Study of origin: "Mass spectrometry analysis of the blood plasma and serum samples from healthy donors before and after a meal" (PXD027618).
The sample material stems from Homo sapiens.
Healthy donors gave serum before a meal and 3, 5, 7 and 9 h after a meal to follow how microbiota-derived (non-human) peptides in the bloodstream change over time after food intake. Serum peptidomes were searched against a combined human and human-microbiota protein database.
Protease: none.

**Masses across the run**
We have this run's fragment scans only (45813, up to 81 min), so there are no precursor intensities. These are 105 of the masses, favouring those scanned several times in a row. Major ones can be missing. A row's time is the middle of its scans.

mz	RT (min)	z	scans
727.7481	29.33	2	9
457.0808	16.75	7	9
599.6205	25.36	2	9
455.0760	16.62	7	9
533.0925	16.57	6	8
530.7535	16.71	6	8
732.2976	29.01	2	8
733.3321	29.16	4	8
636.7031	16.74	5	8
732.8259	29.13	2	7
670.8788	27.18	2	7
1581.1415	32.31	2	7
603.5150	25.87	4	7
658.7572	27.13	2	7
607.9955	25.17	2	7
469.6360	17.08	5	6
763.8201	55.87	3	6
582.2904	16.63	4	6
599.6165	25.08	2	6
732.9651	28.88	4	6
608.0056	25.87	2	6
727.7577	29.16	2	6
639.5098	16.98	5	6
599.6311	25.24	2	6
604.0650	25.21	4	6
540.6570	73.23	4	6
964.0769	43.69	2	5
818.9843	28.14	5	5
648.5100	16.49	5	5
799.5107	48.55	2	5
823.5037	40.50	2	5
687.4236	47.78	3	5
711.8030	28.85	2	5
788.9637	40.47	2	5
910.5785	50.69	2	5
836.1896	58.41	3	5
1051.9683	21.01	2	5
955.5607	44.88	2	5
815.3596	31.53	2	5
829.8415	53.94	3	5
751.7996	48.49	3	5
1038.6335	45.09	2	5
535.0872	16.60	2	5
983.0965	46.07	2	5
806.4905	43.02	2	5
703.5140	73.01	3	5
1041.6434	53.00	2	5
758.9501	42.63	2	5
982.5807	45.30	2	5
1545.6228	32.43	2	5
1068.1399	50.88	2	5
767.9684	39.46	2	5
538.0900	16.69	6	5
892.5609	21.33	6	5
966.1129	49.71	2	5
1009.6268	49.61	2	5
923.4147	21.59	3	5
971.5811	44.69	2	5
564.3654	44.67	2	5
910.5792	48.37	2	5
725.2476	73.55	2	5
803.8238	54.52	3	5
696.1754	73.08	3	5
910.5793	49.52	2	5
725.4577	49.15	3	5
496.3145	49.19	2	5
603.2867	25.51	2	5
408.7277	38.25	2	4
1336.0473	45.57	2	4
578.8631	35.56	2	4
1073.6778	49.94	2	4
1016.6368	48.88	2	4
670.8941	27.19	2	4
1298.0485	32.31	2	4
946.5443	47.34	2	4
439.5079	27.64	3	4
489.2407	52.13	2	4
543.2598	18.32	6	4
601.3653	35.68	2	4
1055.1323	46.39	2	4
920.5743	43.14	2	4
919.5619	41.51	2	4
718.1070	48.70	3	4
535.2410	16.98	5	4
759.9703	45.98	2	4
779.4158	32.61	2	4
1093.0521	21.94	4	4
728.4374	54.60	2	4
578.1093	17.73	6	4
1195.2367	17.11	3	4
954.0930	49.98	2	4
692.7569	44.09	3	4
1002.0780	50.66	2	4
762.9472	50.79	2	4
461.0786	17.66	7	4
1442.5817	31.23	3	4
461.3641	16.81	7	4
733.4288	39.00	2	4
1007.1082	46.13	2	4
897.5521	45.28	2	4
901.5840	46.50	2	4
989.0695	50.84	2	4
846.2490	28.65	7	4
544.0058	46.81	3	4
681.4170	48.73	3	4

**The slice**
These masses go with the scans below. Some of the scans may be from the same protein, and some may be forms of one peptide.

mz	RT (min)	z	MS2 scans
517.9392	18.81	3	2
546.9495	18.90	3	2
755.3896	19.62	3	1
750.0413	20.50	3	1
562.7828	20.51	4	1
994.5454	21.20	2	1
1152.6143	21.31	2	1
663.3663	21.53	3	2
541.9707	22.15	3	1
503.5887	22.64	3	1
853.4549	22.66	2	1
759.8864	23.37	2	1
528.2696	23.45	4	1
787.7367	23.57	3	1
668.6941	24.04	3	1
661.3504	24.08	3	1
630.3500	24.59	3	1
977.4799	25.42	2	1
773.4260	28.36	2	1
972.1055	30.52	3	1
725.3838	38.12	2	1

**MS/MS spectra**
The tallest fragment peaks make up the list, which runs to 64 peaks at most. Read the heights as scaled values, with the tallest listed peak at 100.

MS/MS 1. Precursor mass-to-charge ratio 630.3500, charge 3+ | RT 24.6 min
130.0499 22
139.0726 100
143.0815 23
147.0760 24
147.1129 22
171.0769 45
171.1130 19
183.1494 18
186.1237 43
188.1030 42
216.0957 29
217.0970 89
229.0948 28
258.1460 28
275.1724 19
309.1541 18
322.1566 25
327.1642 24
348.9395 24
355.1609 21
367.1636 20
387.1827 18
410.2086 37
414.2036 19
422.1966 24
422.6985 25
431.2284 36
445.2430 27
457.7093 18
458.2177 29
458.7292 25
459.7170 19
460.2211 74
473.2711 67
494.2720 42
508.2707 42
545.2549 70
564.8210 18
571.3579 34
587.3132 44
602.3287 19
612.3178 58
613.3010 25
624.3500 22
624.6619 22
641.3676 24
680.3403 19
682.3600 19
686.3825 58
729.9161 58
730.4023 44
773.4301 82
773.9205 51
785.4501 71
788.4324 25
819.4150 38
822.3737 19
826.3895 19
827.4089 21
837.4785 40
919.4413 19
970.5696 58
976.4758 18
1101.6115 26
Peaks accounted for: 147.1129 y1, 275.1724 y2, 473.2711 y4, 587.3132 y5, 686.3825 y6, 785.4501 y7, 970.5696 y9, 1101.6115 y10, 729.9161 y13²⁺, 773.4301 y14²⁺, 837.4785 y15²⁺, 216.0957 b2, 431.2284 b4, 641.3676 b6, 788.4324 b7, 976.4758 b9, 602.3287 b11²⁺, 258.1460 y2-NH3, 327.1642 b3-NH3, 414.2036 b4-NH3, 188.1030 a2, 624.3500 precursor-H2O³⁺, 624.6619 precursor-NH3³⁺, 186.1237 GK internal, 445.2430 SPLF internal, 773.9205 y14²⁺ isotope
ID: NTKSPLFMGKVVNPTQK
ID confidence: confident
Other contenders: none close
From: Alpha-1-antitrypsin (SERPINA1, P01009)

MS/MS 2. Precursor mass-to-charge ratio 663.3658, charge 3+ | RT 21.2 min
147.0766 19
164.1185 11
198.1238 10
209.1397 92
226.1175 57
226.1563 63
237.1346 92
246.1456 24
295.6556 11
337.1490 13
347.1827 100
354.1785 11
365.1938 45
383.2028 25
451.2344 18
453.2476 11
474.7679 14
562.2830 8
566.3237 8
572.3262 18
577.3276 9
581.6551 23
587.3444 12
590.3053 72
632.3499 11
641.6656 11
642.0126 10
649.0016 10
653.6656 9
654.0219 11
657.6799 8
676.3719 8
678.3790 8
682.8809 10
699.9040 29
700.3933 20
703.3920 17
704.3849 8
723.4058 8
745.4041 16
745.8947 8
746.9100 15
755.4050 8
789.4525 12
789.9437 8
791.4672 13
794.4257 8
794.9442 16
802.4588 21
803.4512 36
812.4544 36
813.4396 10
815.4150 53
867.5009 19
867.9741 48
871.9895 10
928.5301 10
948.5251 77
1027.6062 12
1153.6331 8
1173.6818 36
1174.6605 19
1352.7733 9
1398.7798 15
Peaks accounted for: 147.0766 y1, 246.1456 y2, 383.2028 y3, 723.4058 y6, 948.5251 y8, 474.7679 y8²⁺, 1173.6818 y10, 587.3444 y10²⁺, 1398.7798 y12, 699.9040 y12²⁺, 812.4544 y14²⁺, 237.1346 b2, 365.1938 b3, 590.3053 b5, 295.6556 b5²⁺, 815.4150 b7, 682.8809 b12²⁺, 746.9100 b13²⁺, 803.4512 b14²⁺, 871.9895 b15²⁺, 755.4050 y13-NH3²⁺, 867.9741 y15-NH3²⁺, 347.1827 b3-H2O, 794.4257 b14-H2O²⁺, 794.9442 b14-NH3²⁺, 209.1397 a2, 657.6799 precursor-NH3³⁺, 198.1238 QP-CO internal, 226.1175 QP internal, 226.1563 PK internal, 354.1785 QPQ internal, 451.2344 QPQP internal, 453.2476 VQPQ internal, 566.3237 PQVQL internal, 676.3719 PQPQPK internal, 703.3920 PQVQLH internal, 704.3849 PQVQLH internal isotope
ID: HVQPQPQPKPQVQLHVQ
ID confidence: confident
Other contenders: none close
From: Zyxin (ZYX, Q15942)

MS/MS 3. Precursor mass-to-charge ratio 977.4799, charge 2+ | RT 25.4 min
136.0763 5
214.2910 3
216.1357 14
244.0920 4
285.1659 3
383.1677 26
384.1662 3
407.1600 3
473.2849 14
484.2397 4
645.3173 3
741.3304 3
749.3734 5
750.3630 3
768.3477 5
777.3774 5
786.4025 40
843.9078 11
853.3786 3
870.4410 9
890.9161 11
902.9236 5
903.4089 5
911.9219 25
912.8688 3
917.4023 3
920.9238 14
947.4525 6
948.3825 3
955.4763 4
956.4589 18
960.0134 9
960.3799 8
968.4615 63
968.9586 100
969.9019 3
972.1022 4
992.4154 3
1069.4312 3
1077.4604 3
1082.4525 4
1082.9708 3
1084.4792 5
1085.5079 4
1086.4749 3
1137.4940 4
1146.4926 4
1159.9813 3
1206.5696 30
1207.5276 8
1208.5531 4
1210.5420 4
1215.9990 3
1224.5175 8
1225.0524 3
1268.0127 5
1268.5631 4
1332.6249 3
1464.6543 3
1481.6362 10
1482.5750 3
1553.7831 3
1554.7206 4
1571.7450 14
Peaks accounted for: 473.2849 y4, 645.3173 y6, 870.4410 y9, 1571.7450 y15, 786.4025 y15²⁺, 843.9078 y16²⁺, 383.1677 b3, 955.4763 b8, 1084.4792 b9, 1481.6362 b14, 741.3304 b14²⁺, 911.9219 b17²⁺, 853.3786 y9-NH3, 1553.7831 y15-H2O, 1554.7206 y15-NH3, 777.3774 y15-H2O²⁺, 1464.6543 b14-NH3, 768.3477 b15-NH3²⁺, 902.9236 b17-H2O²⁺, 903.4089 b17-NH3²⁺, 968.4615 precursor-H2O²⁺, 968.9586 precursor-NH3²⁺, 244.0920 GDA internal, 136.0763 imm Y, 384.1662 b3 isotope
ID: (-17.03)-QRDPVGRYEPAGGDANRL
ID confidence: fairly confident
Other contenders: none close
From: Latent-transforming growth factor beta-binding protein 2 (LTBP2, Q14767)

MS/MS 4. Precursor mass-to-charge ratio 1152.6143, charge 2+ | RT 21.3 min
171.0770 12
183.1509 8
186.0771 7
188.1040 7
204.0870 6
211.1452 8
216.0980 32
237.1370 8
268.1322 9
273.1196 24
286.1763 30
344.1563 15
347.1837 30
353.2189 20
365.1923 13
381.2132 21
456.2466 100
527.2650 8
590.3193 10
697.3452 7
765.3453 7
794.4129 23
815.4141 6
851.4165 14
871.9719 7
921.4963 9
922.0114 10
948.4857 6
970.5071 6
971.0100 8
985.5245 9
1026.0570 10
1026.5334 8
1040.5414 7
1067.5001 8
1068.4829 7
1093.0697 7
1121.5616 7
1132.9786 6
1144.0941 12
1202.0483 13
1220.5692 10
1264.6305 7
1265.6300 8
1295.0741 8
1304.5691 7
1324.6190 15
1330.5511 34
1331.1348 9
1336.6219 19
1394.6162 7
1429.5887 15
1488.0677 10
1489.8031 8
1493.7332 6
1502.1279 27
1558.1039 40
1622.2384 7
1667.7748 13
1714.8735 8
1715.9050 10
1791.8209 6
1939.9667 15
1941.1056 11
Against scan 2, the neutral mass is about 316.14 Da heavier. Recurring here: that scan's b2, b3, b5, b7 and b15²⁺. Moved by the same mass, divided by the ion's charge: that scan's y10 to 1489.8031 (y13 here), y14²⁺ to 970.5071 (y17²⁺ here).
Peaks accounted for: 1264.6305 y11, 1489.8031 y13, 1714.8735 y15, 922.0114 y16²⁺, 1939.9667 y17, 970.5071 y17²⁺, 237.1370 b2, 365.1923 b3, 590.3193 b5, 815.4141 b7, 1040.5414 b9, 1265.6300 b11, 871.9719 b15²⁺, 921.4963 b16²⁺, 985.5245 b17²⁺, 1093.0697 b19²⁺, 794.4129 y7-H2O, 1026.0570 y18-NH3²⁺, 347.1837 b3-H2O, 1144.0941 precursor-NH3²⁺, 344.1563 QSQ internal, 971.0100 y17²⁺ isotope, 1715.9050 y15 isotope
ID: HVQPQPQPKPQVQLHVQSQT
ID confidence: confident
Other contenders: none close
From: Zyxin (ZYX, Q15942)

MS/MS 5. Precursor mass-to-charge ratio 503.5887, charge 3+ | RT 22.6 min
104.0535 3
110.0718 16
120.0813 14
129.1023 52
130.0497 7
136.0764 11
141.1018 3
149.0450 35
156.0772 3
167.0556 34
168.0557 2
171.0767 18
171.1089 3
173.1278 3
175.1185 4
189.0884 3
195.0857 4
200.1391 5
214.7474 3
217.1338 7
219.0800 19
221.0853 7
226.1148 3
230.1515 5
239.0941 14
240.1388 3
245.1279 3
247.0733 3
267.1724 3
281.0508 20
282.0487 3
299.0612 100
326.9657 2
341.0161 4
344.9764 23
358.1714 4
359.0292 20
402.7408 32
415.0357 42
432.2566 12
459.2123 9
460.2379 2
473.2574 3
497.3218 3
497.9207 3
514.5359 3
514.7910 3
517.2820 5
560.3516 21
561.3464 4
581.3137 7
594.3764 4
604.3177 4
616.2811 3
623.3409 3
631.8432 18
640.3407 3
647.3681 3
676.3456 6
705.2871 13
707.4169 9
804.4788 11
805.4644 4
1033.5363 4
Peaks accounted for: 432.2566 y4, 560.3516 y5, 707.4169 y6, 804.4788 y7, 402.7408 y7²⁺, 1033.5363 y9, 517.2820 y9²⁺, 581.3137 y10²⁺, 631.8432 y11²⁺, 247.0733 b2, 705.2871 b6, 623.3409 y11-NH3²⁺, 219.0800 a2, 497.9207 precursor-NH3³⁺, 358.1714 KND internal, 459.2123 TKND internal, 104.0535 imm M, 120.0813 imm F, 561.3464 y5 isotope
ID: DMTKNDPFKARVS
ID confidence: confident
Other contenders: none close
From: Zyxin (ZYX, Q15942)

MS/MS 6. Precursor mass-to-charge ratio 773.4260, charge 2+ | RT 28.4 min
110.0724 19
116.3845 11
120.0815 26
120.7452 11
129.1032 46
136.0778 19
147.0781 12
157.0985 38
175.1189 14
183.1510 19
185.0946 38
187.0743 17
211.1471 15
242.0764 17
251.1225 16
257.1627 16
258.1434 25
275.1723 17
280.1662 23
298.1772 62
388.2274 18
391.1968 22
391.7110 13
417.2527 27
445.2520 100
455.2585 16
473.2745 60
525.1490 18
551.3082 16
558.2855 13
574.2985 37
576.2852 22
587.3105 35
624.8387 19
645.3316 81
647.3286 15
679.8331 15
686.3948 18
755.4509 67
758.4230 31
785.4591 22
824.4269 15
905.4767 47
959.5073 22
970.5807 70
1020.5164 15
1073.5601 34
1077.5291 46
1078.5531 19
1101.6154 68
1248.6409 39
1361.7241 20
Compared with scan 1, the neutral mass is about 343.19 Da lighter. Shared peaks include scan 1's y2, y4, y5, y6, y7, y9 and y10. Moved by the same mass: scan 1's b6 to 298.1772 (b3 here), b7 to 445.2520 (b4 here).
Peaks accounted for: 275.1723 y2, 473.2745 y4, 587.3105 y5, 686.3948 y6, 785.4591 y7, 970.5807 y9, 1101.6154 y10, 551.3082 y10²⁺, 1248.6409 y11, 624.8387 y11²⁺, 1361.7241 y12, 185.0946 b2, 298.1772 b3, 445.2520 b4, 576.2852 b5, 959.5073 b9, 1073.5601 b10, 129.1032 y1-H2O, 257.1627 y2-H2O, 258.1434 y2-NH3, 455.2585 y4-H2O, 280.1662 b3-H2O, 558.2855 b5-H2O, 157.0985 a2, 417.2527 a4, 183.1510 PL-CO internal, 211.1471 PL internal, 120.0815 imm F
ID: SPLFMGKVVNPTQK
ID confidence: confident
Other contenders: none close
From: Alpha-1-antitrypsin (SERPINA1, P01009)

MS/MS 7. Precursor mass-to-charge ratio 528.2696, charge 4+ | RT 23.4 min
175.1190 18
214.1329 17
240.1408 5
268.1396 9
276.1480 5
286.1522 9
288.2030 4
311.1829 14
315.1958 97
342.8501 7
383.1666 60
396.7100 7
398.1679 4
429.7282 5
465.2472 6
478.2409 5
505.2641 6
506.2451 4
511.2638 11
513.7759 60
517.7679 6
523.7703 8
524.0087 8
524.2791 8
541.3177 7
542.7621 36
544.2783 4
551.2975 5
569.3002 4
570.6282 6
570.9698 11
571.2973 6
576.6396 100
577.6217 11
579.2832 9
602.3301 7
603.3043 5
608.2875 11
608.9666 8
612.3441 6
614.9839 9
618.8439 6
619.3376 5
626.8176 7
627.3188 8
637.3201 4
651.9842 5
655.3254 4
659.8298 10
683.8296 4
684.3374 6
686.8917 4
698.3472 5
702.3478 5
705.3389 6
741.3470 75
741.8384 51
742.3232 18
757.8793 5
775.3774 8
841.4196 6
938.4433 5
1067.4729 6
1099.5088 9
Peaks accounted for: 175.1190 y1, 288.2030 y2, 315.1958 y5²⁺, 429.7282 y8²⁺, 465.2472 y9²⁺, 513.7759 y10²⁺, 342.8501 y10³⁺, 659.8298 y12²⁺, 511.2638 y14³⁺, 544.2783 y15³⁺, 576.6396 y16³⁺, 614.9839 y17³⁺, 268.1396 b2, 383.1666 b3, 579.2832 b5, 396.7100 b7²⁺, 478.2409 b8²⁺, 542.7621 b9²⁺, 626.8176 b11²⁺, 655.3254 b12²⁺, 683.8296 b13²⁺, 741.3470 b14²⁺, 608.2875 b17³⁺, 541.3177 y4-NH3, 841.4196 y8-NH3, 505.2641 y10-NH3²⁺, 569.3002 y11-H2O²⁺, 757.8793 y14-NH3²⁺, 775.3774 b7-NH3, 938.4433 b8-NH3, 1067.4729 b9-NH3, 240.1408 a2, 551.2975 a5, 523.7703 precursor-H2O⁴⁺, 524.0087 precursor-NH3⁴⁺, 214.1329 GR internal, 398.1679 PAGGD internal, 702.3478 PVGRYE internal, 627.3188 b11²⁺ isotope, 684.3374 b13²⁺ isotope, 741.8384 b14²⁺ isotope
ID: (-17.03)-QRDPVGRYEPAGGDANRLR
ID confidence: confident
Other contenders: none close
From: Latent-transforming growth factor beta-binding protein 2 (LTBP2, Q14767)

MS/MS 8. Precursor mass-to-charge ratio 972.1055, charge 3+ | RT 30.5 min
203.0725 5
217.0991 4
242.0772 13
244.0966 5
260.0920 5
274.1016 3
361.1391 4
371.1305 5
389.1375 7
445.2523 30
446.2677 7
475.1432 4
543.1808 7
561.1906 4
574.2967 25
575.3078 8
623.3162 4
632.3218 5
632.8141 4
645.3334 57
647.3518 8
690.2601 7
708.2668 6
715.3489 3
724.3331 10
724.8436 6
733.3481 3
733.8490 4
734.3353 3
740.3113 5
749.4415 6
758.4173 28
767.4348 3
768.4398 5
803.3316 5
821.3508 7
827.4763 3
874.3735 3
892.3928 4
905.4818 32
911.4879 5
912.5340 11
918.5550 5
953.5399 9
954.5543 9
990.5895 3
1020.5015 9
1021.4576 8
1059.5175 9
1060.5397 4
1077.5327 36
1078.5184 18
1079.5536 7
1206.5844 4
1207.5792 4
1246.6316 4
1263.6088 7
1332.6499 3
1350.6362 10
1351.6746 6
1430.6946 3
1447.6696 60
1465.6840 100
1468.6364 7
Peaks accounted for: none made
ID: unidentified

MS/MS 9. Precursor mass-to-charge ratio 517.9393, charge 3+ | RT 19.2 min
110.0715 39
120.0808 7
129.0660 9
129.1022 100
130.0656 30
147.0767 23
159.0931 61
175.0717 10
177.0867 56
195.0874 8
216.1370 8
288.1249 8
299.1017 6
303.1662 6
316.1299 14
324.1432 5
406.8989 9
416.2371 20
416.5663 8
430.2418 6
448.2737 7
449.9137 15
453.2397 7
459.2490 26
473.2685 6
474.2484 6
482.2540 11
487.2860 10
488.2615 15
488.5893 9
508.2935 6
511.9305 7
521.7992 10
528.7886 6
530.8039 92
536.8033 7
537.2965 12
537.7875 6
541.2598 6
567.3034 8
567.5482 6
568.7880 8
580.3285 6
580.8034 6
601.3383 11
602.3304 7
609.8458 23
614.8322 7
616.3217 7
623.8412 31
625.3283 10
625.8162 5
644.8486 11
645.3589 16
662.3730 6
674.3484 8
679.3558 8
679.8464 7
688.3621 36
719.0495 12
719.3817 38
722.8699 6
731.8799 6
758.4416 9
Peaks accounted for: 177.0867 y2, 568.7880 y9²⁺, 625.3283 y10²⁺, 175.0717 b2, 303.1662 b3, 530.8039 b9²⁺, 623.8412 b10²⁺, 688.3621 b11²⁺, 731.8799 b12²⁺, 288.1249 y3-H2O, 616.3217 y10-H2O²⁺, 521.7992 b9-H2O²⁺, 614.8322 b10-H2O²⁺, 679.3558 b11-H2O²⁺, 679.8464 b11-NH3²⁺, 722.8699 b12-H2O²⁺, 147.0767 a2, 511.9305 precursor-H2O³⁺, 216.1370 SK internal, 316.1299 WE internal, 324.1432 HW internal, 508.2935 ITHR internal, 110.0715 imm H, 159.0931 imm W
ID: SSKITHRIHWESA
ID confidence: confident
Other contenders: none close
From: Complement C3 (C3, P01024)

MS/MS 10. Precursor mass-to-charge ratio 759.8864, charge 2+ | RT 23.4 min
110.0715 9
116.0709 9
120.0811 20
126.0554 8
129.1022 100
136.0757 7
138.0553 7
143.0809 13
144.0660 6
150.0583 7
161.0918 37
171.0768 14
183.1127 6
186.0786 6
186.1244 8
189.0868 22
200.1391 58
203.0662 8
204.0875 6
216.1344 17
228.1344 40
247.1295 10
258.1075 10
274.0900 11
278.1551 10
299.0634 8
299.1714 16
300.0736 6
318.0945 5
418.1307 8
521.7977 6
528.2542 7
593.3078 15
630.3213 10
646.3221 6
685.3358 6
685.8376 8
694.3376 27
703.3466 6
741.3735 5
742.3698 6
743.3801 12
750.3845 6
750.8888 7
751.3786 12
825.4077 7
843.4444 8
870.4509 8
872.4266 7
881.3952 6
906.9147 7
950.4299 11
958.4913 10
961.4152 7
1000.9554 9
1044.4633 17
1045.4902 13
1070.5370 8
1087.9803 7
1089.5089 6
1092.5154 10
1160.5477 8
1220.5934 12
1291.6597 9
Peaks accounted for: 247.1295 y2, 1092.5154 y10, 1220.5934 y11, 646.3221 y12²⁺, 228.1344 b2, 299.1714 b3, 593.3078 b11²⁺, 694.3376 b13²⁺, 685.3358 b13-H2O²⁺, 200.1391 a2, 750.8888 precursor-H2O²⁺, 751.3786 precursor-NH3²⁺, 318.0945 DSD internal, 685.8376 b13-H2O²⁺ isotope
ID: NLAKGKEESLDSDL
ID confidence: confident
Other contenders: none close
From: Platelet basic protein (PPBP, P02775)

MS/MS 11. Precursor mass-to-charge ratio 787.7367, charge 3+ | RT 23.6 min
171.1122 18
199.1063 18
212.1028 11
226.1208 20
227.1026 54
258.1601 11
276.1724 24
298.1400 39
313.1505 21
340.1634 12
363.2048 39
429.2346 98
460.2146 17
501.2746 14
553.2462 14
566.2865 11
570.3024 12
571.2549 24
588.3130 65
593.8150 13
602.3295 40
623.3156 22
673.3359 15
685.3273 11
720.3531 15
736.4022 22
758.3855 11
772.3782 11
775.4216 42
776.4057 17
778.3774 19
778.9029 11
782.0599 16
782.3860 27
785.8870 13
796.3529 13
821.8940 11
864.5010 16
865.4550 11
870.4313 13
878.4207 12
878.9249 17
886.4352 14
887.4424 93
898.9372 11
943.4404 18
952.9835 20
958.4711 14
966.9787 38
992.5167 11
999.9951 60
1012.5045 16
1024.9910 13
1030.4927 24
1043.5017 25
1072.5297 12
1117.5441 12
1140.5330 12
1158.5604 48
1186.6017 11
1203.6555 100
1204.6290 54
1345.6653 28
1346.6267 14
Peaks accounted for: 429.2346 y4, 566.2865 y5, 623.3156 y6, 736.4022 y7, 864.5010 y8, 992.5167 y9, 1203.6555 y11, 602.3295 y11²⁺, 887.4424 y18²⁺, 999.9951 y21²⁺, 1043.5017 y22²⁺, 276.1724 b2, 363.2048 b3, 588.3130 b6, 886.4352 b10, 943.4404 b11, 1030.4927 b12, 1158.5604 b13, 685.3273 b15²⁺, 966.9787 b20²⁺, 1186.6017 y11-NH3, 593.8150 y11-NH3²⁺, 878.4207 y18-H2O²⁺, 878.9249 y18-NH3²⁺, 258.1601 b2-H2O, 570.3024 b6-H2O, 782.3860 b9-NH3, 1012.5045 b12-H2O, 1140.5330 b13-H2O, 571.2549 b13-NH3²⁺, 958.4711 b20-NH3²⁺, 782.0599 precursor-NH3³⁺, 171.1122 LG internal, 199.1063 PE-CO internal, 212.1028 PN internal, 226.1208 QP internal, 227.1026 PE internal, 298.1400 PEA internal, 313.1505 SQP internal, 340.1634 QPN internal
ID: KFSPGAPGGSGSQPNQKLGHPEAL
ID confidence: confident
Other contenders: none close
From: Zyxin (ZYX, Q15942)

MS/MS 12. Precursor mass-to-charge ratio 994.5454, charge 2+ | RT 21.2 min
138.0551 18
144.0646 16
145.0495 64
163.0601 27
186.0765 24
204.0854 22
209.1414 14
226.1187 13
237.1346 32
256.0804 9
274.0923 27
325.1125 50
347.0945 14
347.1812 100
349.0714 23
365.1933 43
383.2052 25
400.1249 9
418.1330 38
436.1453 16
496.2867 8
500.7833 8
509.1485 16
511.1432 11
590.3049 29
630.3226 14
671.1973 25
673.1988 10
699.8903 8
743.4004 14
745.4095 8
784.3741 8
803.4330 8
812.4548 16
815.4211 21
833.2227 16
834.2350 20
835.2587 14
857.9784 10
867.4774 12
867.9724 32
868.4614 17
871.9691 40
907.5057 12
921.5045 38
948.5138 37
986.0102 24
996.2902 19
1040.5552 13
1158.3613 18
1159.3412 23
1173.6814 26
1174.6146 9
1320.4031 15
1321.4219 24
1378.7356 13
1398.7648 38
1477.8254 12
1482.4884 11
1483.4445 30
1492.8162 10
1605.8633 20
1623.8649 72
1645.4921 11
The same neutral mass as scan 2, in a different charge state and at about the same time. The peaks in common include scan 2's b14²⁺, b15²⁺, y3, y8, y10, y12, y12²⁺ and y14²⁺.
Peaks accounted for: 383.2052 y3, 496.2867 y4, 948.5138 y8, 1173.6814 y10, 1398.7648 y12, 699.8903 y12²⁺, 1623.8649 y14, 812.4548 y14²⁺, 237.1346 b2, 365.1933 b3, 590.3049 b5, 815.4211 b7, 1040.5552 b9, 1492.8162 b13, 1605.8633 b14, 803.4330 b14²⁺, 871.9691 b15²⁺, 921.5045 b16²⁺, 867.9724 y15-NH3²⁺, 347.1812 b3-H2O, 209.1414 a2, 986.0102 precursor-NH3²⁺, 226.1187 QP internal, 868.4614 y15-NH3²⁺ isotope
ID: HVQPQPQPKPQVQLHVQ
ID confidence: confident
Other contenders: none close
From: Zyxin (ZYX, Q15942)

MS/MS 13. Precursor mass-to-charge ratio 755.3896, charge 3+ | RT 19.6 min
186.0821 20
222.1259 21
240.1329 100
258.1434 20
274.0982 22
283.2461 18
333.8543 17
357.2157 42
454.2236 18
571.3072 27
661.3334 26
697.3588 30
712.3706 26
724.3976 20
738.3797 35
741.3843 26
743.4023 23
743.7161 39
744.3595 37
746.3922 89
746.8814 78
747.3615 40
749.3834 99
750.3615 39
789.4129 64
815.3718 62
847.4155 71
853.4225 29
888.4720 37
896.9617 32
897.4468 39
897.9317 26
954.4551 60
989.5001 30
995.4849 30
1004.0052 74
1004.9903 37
Peaks accounted for: 661.3334 y8, 789.4129 y9, 888.4720 y10, 989.5001 y11, 697.3588 y14²⁺, 847.4155 y17²⁺, 896.9617 y18²⁺, 954.4551 y19²⁺, 1004.0052 y20²⁺, 712.3706 y21³⁺, 258.1434 b2, 357.2157 b3, 571.3072 b5, 738.3797 b13²⁺, 995.4849 y20-NH3²⁺, 240.1329 b2-H2O, 454.2236 b4-H2O, 853.4225 b8-H2O, 749.3834 precursor-H2O³⁺
ID: EKVDVGKDQEFTVKSKGAGGQG
ID confidence: fairly confident
Other contenders: none close
From: Filamin-A (FLNA, P21333)

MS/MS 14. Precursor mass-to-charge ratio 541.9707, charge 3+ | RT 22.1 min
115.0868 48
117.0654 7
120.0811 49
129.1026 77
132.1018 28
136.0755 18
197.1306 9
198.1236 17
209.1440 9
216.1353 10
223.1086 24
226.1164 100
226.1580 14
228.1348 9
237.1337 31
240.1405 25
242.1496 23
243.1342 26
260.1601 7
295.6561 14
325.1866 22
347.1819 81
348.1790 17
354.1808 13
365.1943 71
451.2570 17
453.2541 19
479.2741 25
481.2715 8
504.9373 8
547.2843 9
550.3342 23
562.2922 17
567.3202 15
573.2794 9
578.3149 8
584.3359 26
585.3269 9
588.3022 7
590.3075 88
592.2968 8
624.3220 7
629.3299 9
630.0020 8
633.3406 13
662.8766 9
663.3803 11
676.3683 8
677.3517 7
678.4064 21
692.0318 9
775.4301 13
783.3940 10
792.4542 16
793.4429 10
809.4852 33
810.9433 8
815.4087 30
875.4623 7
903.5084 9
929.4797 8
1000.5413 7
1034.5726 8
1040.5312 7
Relative to scan 2, this peptide measures about 364.19 Da lighter. Shared peaks include scan 2's b2, b3, b5, b5²⁺ and b7. Moved by the same mass: that scan's y8 to 584.3359 (y5 here), y10 to 809.4852 (y7 here), y12 to 1034.5726 (y9 here).
Peaks accounted for: 132.1018 y1, 260.1601 y2, 584.3359 y5, 809.4852 y7, 1034.5726 y9, 237.1337 b2, 365.1943 b3, 590.3075 b5, 295.6561 b5²⁺, 815.4087 b7, 633.3406 b11²⁺, 242.1496 y2-H2O, 243.1342 y2-NH3, 567.3202 y5-NH3, 792.4542 y7-NH3, 347.1819 b3-H2O, 223.1086 b4-NH3²⁺, 573.2794 b5-NH3, 624.3220 b11-H2O²⁺, 209.1440 a2, 198.1236 QP-CO internal, 226.1164 QP internal, 226.1580 PK internal, 228.1348 VQ internal, 325.1866 VQP internal, 354.1808 QPQ internal, 550.3342 PKPQV internal, 676.3683 PQPQPK internal, 348.1790 b3-H2O isotope
ID: HVQPQPQPKPQVQL
ID confidence: confident
Other contenders: none close
From: Zyxin (ZYX, Q15942)

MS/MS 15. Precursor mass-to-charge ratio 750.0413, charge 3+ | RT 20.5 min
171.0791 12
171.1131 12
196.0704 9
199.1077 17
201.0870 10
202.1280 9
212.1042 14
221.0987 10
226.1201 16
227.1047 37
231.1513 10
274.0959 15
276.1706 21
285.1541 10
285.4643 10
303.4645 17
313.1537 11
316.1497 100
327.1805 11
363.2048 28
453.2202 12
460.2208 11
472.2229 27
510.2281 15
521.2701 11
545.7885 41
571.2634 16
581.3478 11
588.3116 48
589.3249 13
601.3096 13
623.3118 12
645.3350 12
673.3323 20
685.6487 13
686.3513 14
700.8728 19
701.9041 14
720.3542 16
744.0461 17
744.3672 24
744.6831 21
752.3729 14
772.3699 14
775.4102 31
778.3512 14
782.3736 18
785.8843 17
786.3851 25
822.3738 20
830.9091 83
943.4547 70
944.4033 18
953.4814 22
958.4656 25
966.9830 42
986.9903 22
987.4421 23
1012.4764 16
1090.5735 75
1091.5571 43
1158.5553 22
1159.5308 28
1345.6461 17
Compared with scan 11, this peptide measures about 113.09 Da lighter. The peaks in common include scan 11's b2, b3, b6, b11, b13 and b20²⁺. Moved by the same mass, divided by the ion's charge: that scan's y4 to 316.1497 (y3 here), y6 to 510.2281 (y5 here), y7 to 623.3118 (y6 here), y11 to 1090.5735 (y10 here), y11²⁺ to 545.7885 (y10²⁺ here).
Peaks accounted for: 316.1497 y3, 453.2202 y4, 227.1047 y4²⁺, 510.2281 y5, 623.3118 y6, 1090.5735 y10, 545.7885 y10²⁺, 782.3736 y16²⁺, 830.9091 y17²⁺, 986.9903 y21²⁺, 276.1706 b2, 363.2048 b3, 588.3116 b6, 943.4547 b11, 472.2229 b11²⁺, 1158.5553 b13, 966.9830 b20²⁺, 201.0870 y2-H2O, 601.3096 y11-NH3²⁺, 1345.6461 y13-NH3, 673.3323 y13-NH3²⁺, 822.3738 y17-NH3²⁺, 1012.4764 b12-H2O, 571.2634 b13-NH3²⁺, 958.4656 b20-NH3²⁺, 744.0461 precursor-H2O³⁺, 744.3672 precursor-NH3³⁺, 171.1131 LG internal, 212.1042 PN internal, 226.1201 QP internal, 313.1537 SQP internal, 581.3478 PNQKL internal, 589.3249 b6 isotope
ID: KFSPGAPGGSGSQPNQKLGHPEA
ID confidence: fairly confident
Other contenders: none close
From: Zyxin (ZYX, Q15942)

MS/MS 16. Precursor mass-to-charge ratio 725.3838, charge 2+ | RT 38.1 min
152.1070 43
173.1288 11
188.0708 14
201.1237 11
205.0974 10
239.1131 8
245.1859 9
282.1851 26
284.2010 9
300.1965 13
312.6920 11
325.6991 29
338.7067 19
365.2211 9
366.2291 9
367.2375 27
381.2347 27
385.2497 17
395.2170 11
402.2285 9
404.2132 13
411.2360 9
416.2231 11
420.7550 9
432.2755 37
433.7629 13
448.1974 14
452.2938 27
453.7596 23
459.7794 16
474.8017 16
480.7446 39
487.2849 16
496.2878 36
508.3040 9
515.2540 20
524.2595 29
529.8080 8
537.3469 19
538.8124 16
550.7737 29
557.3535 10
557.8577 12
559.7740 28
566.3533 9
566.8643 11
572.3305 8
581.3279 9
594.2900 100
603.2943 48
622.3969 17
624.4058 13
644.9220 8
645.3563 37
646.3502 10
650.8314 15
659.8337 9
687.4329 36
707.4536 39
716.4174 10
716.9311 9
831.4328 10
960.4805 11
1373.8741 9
Peaks accounted for: 245.1859 y2, 239.1131 b2, 395.2170 b3, 508.3040 b4, 645.3563 b5, 831.4328 b6, 416.2231 b6²⁺, 960.4805 b7, 480.7446 b7²⁺, 524.2595 b8²⁺, 559.7740 b9²⁺, 603.2943 b10²⁺, 659.8337 b11²⁺, 385.2497 y4-H2O, 515.2540 b8-H2O²⁺, 550.7737 b9-H2O²⁺, 594.2900 b10-H2O²⁺, 650.8314 b11-H2O²⁺, 646.3502 b5 isotope
ID: THRIHWESASLL
ID confidence: confident
Other contenders: none close
From: Complement C3 (C3, P01024)

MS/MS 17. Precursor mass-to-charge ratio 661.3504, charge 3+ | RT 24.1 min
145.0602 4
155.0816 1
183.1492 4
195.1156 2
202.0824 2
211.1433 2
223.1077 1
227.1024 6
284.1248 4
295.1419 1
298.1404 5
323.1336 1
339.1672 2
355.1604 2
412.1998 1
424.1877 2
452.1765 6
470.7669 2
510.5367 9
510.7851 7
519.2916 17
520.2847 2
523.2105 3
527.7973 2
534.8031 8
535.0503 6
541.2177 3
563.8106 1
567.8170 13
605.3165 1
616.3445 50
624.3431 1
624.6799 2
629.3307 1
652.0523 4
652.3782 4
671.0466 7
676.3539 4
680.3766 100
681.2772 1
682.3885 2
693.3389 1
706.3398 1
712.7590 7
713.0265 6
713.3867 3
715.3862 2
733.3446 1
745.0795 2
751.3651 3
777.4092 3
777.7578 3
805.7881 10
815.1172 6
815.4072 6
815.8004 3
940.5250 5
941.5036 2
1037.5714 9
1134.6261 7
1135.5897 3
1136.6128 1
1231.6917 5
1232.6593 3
Peaks accounted for: 940.5250 y8, 470.7669 y8²⁺, 1037.5714 y9, 519.2916 y9²⁺, 1134.6261 y10, 567.8170 y10²⁺, 1231.6917 y11, 616.3445 y11²⁺, 541.2177 b6, 751.3651 b8, 510.7851 y9-NH3²⁺, 323.1336 b4-H2O, 452.1765 b5-H2O, 523.2105 b6-H2O, 733.3446 b8-H2O, 284.1248 GPE internal, 298.1404 PEA internal, 355.1604 GPEA internal
ID: EGGPEAPIPPPPQPREKVS
ID confidence: fairly confident
Other contenders: none close
From: Zyxin (ZYX, Q15942)

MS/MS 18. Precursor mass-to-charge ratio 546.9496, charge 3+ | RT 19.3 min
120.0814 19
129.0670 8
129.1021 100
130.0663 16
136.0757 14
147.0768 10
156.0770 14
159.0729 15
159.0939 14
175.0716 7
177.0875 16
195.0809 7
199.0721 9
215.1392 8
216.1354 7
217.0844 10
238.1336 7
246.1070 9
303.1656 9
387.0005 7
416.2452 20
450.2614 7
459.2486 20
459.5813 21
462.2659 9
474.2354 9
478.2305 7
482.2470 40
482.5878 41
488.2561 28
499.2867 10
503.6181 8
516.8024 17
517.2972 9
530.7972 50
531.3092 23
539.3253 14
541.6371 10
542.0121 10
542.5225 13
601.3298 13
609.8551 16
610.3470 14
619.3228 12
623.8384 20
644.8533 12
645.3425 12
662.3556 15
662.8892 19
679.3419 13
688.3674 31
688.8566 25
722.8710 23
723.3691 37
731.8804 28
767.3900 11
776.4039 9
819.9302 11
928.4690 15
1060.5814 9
Relative to scan 9, this peptide measures about 87.03 Da heavier. The peaks in common include that scan's b2, b3, b9²⁺, b10²⁺, b11²⁺ and b12²⁺.
Peaks accounted for: 177.0875 y2, 776.4039 y13²⁺, 175.0716 b2, 303.1656 b3, 416.2452 b4, 517.2972 b5, 462.2659 b8²⁺, 1060.5814 b9, 530.7972 b9²⁺, 623.8384 b10²⁺, 688.3674 b11²⁺, 731.8804 b12²⁺, 767.3900 b13²⁺, 159.0729 y2-H2O, 246.1070 y3-H2O, 499.2867 b5-H2O, 679.3419 b11-H2O²⁺, 722.8710 b12-H2O²⁺, 723.3691 b12-NH3²⁺, 147.0768 a2, 819.9302 precursor²⁺, 159.0939 imm W
ID: SSKITHRIHWESAS
ID confidence: confident
Other contenders: none close
From: Complement C3 (C3, P01024)

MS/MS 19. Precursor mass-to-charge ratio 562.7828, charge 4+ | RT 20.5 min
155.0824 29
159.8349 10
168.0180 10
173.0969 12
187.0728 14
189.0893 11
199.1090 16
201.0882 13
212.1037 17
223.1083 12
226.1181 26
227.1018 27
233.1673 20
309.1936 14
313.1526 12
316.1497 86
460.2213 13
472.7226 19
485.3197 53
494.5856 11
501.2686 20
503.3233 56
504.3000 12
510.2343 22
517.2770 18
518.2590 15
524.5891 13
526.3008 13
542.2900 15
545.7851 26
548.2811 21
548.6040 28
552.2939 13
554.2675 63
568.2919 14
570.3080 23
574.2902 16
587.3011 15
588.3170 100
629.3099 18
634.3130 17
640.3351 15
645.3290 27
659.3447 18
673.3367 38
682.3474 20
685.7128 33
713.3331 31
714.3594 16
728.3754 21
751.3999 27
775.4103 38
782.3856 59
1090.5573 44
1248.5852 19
The same neutral mass as scan 15, in a different charge state and at about the same time. The peaks in common include scan 15's b6, y3, y4²⁺, y5, y10, y10²⁺ and y16²⁺.
Peaks accounted for: 316.1497 y3, 227.1018 y4²⁺, 510.2343 y5, 751.3999 y7, 1090.5573 y10, 545.7851 y10²⁺, 782.3856 y16²⁺, 554.2675 y17³⁺, 629.3099 y20³⁺, 517.2770 b5, 588.3170 b6, 201.0882 y2-H2O, 673.3367 y13-NH3²⁺, 173.0969 b3-H2O²⁺, 570.3080 b6-H2O, 155.0824 PG internal, 212.1037 PN internal, 226.1181 QP internal, 313.1526 SQP internal
ID: KFSPGAPGGSGSQPNQKLGHPEA
ID confidence: fairly confident
Other contenders: none close
From: Zyxin (ZYX, Q15942)

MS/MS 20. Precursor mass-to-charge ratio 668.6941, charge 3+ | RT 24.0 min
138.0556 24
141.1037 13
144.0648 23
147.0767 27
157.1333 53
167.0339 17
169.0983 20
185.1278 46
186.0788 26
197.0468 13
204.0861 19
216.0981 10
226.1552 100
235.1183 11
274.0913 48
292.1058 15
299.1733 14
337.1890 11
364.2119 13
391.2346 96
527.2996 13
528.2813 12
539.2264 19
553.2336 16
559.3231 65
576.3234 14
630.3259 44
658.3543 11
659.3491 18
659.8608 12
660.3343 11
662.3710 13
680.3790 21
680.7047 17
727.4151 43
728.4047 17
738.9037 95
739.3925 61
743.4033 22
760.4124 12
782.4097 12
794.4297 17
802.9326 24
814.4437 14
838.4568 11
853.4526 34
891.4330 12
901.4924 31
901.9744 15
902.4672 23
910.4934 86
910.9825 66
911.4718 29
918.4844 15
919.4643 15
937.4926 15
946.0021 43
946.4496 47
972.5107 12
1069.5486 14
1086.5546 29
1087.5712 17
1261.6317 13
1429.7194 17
Peaks accounted for: 391.2346 y3, 559.3231 y5, 727.4151 y7, 364.2119 y7²⁺, 814.4437 y8, 901.4924 y9, 972.5107 y10, 1069.5486 y11, 738.9037 y15²⁺, 802.9326 y16²⁺, 853.4526 y17²⁺, 910.4934 y18²⁺, 946.0021 y19²⁺, 185.1278 b2, 299.1733 b3, 528.2813 b5, 838.4568 b8, 794.4297 y16-NH3²⁺, 901.9744 y18-NH3²⁺, 937.4926 y19-NH3²⁺, 918.4844 b9-NH3, 1086.5546 b11-NH3, 630.3259 b13-H2O²⁺, 910.9825 b19-H2O²⁺, 911.4718 b19-NH3²⁺, 157.1333 a2, 141.1037 PA-CO internal, 169.0983 PA internal, 216.0981 NT internal, 226.1552 PK internal, 337.1890 PAPA internal, 576.3234 PRGPPA internal, 902.4672 y18-NH3²⁺ isotope, 1087.5712 b11-NH3 isotope
ID: LANTQPRGPPASSPAPAPKF
ID confidence: confident
Other contenders: none close
From: Zyxin (ZYX, Q15942)

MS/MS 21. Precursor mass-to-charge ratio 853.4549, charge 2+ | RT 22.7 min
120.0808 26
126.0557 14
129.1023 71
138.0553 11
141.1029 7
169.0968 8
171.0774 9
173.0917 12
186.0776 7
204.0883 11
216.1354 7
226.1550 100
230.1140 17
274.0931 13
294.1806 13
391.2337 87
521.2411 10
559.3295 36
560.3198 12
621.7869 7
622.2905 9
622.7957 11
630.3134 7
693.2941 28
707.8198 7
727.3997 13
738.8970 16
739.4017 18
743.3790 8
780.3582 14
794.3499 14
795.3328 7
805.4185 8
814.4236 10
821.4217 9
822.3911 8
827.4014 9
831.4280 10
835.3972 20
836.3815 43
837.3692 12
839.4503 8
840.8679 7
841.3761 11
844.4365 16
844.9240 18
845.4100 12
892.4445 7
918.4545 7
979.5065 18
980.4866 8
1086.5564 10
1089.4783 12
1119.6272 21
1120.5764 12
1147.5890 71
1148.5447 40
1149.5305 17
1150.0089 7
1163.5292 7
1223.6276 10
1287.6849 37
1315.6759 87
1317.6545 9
Relative to scan 20, this peptide measures about 298.17 Da lighter. Shared peaks include that scan's y3, y5, y7 and y15²⁺. Moved by the same mass: that scan's b5 to 230.1140 (b2 here).
Peaks accounted for: 294.1806 y2, 391.2337 y3, 559.3295 y5, 727.3997 y7, 814.4236 y8, 1223.6276 y13, 738.8970 y15²⁺, 230.1140 b2, 805.4185 b8, 892.4445 b9, 979.5065 b10, 1147.5890 b12, 1315.6759 b14, 1287.6849 a14, 844.4365 precursor-H2O²⁺, 844.9240 precursor-NH3²⁺, 120.0808 imm F, 739.4017 y15²⁺ isotope
ID: TQPRGPPASSPAPAPKF
ID confidence: confident
Other contenders: none close
From: Zyxin (ZYX, Q15942)

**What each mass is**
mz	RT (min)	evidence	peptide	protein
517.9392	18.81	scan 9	SSKITHRIHWESA	C3
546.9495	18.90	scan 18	SSKITHRIHWESAS	C3
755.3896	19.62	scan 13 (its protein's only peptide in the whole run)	EKVDVGKDQEFTVKSKGAGGQG	FLNA (rests on one peptide)
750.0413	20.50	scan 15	KFSPGAPGGSGSQPNQKLGHPEA	ZYX
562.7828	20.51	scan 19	KFSPGAPGGSGSQPNQKLGHPEA	ZYX
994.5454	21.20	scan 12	HVQPQPQPKPQVQLHVQ	ZYX
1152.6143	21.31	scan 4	HVQPQPQPKPQVQLHVQSQT	ZYX
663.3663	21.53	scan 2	HVQPQPQPKPQVQLHVQ	ZYX
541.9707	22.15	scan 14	HVQPQPQPKPQVQL	ZYX
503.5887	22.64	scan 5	DMTKNDPFKARVS	ZYX
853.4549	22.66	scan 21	TQPRGPPASSPAPAPKF	ZYX
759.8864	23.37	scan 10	NLAKGKEESLDSDL	PPBP
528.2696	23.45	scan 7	(-17.03)-QRDPVGRYEPAGGDANRLR	LTBP2
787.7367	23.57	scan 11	KFSPGAPGGSGSQPNQKLGHPEAL	ZYX
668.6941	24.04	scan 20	LANTQPRGPPASSPAPAPKF	ZYX
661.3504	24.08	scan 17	EGGPEAPIPPPPQPREKVS	ZYX
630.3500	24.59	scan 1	NTKSPLFMGKVVNPTQK	SERPINA1
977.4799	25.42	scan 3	(-17.03)-QRDPVGRYEPAGGDANRL	LTBP2
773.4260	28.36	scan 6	SPLFMGKVVNPTQK	SERPINA1
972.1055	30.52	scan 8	unknown	-
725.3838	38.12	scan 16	THRIHWESASLL	C3

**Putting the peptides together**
- Scans 1 and 6: 2 peptides of Alpha-1-antitrypsin (SERPINA1, P01009). These scans cover residues 402-418 of its 418 residues.
- Scans 2, 4, 5, 11, 12, 14, 15, 17, 19, 20 and 21: 9 peptides of Zyxin (ZYX, Q15942). These scans cover residues 124-142, 157-169, 223-242, 247-266 and 279-302 of its 572 residues.
- Scans 3 and 7: 2 peptides of Latent-transforming growth factor beta-binding protein 2 (LTBP2, Q14767). These scans cover residues 36-54 of its 1821 residues.
- Scans 9, 16 and 18: 3 peptides of Complement C3 (C3, P01024). These scans cover residues 1304-1319 of its 1663 residues.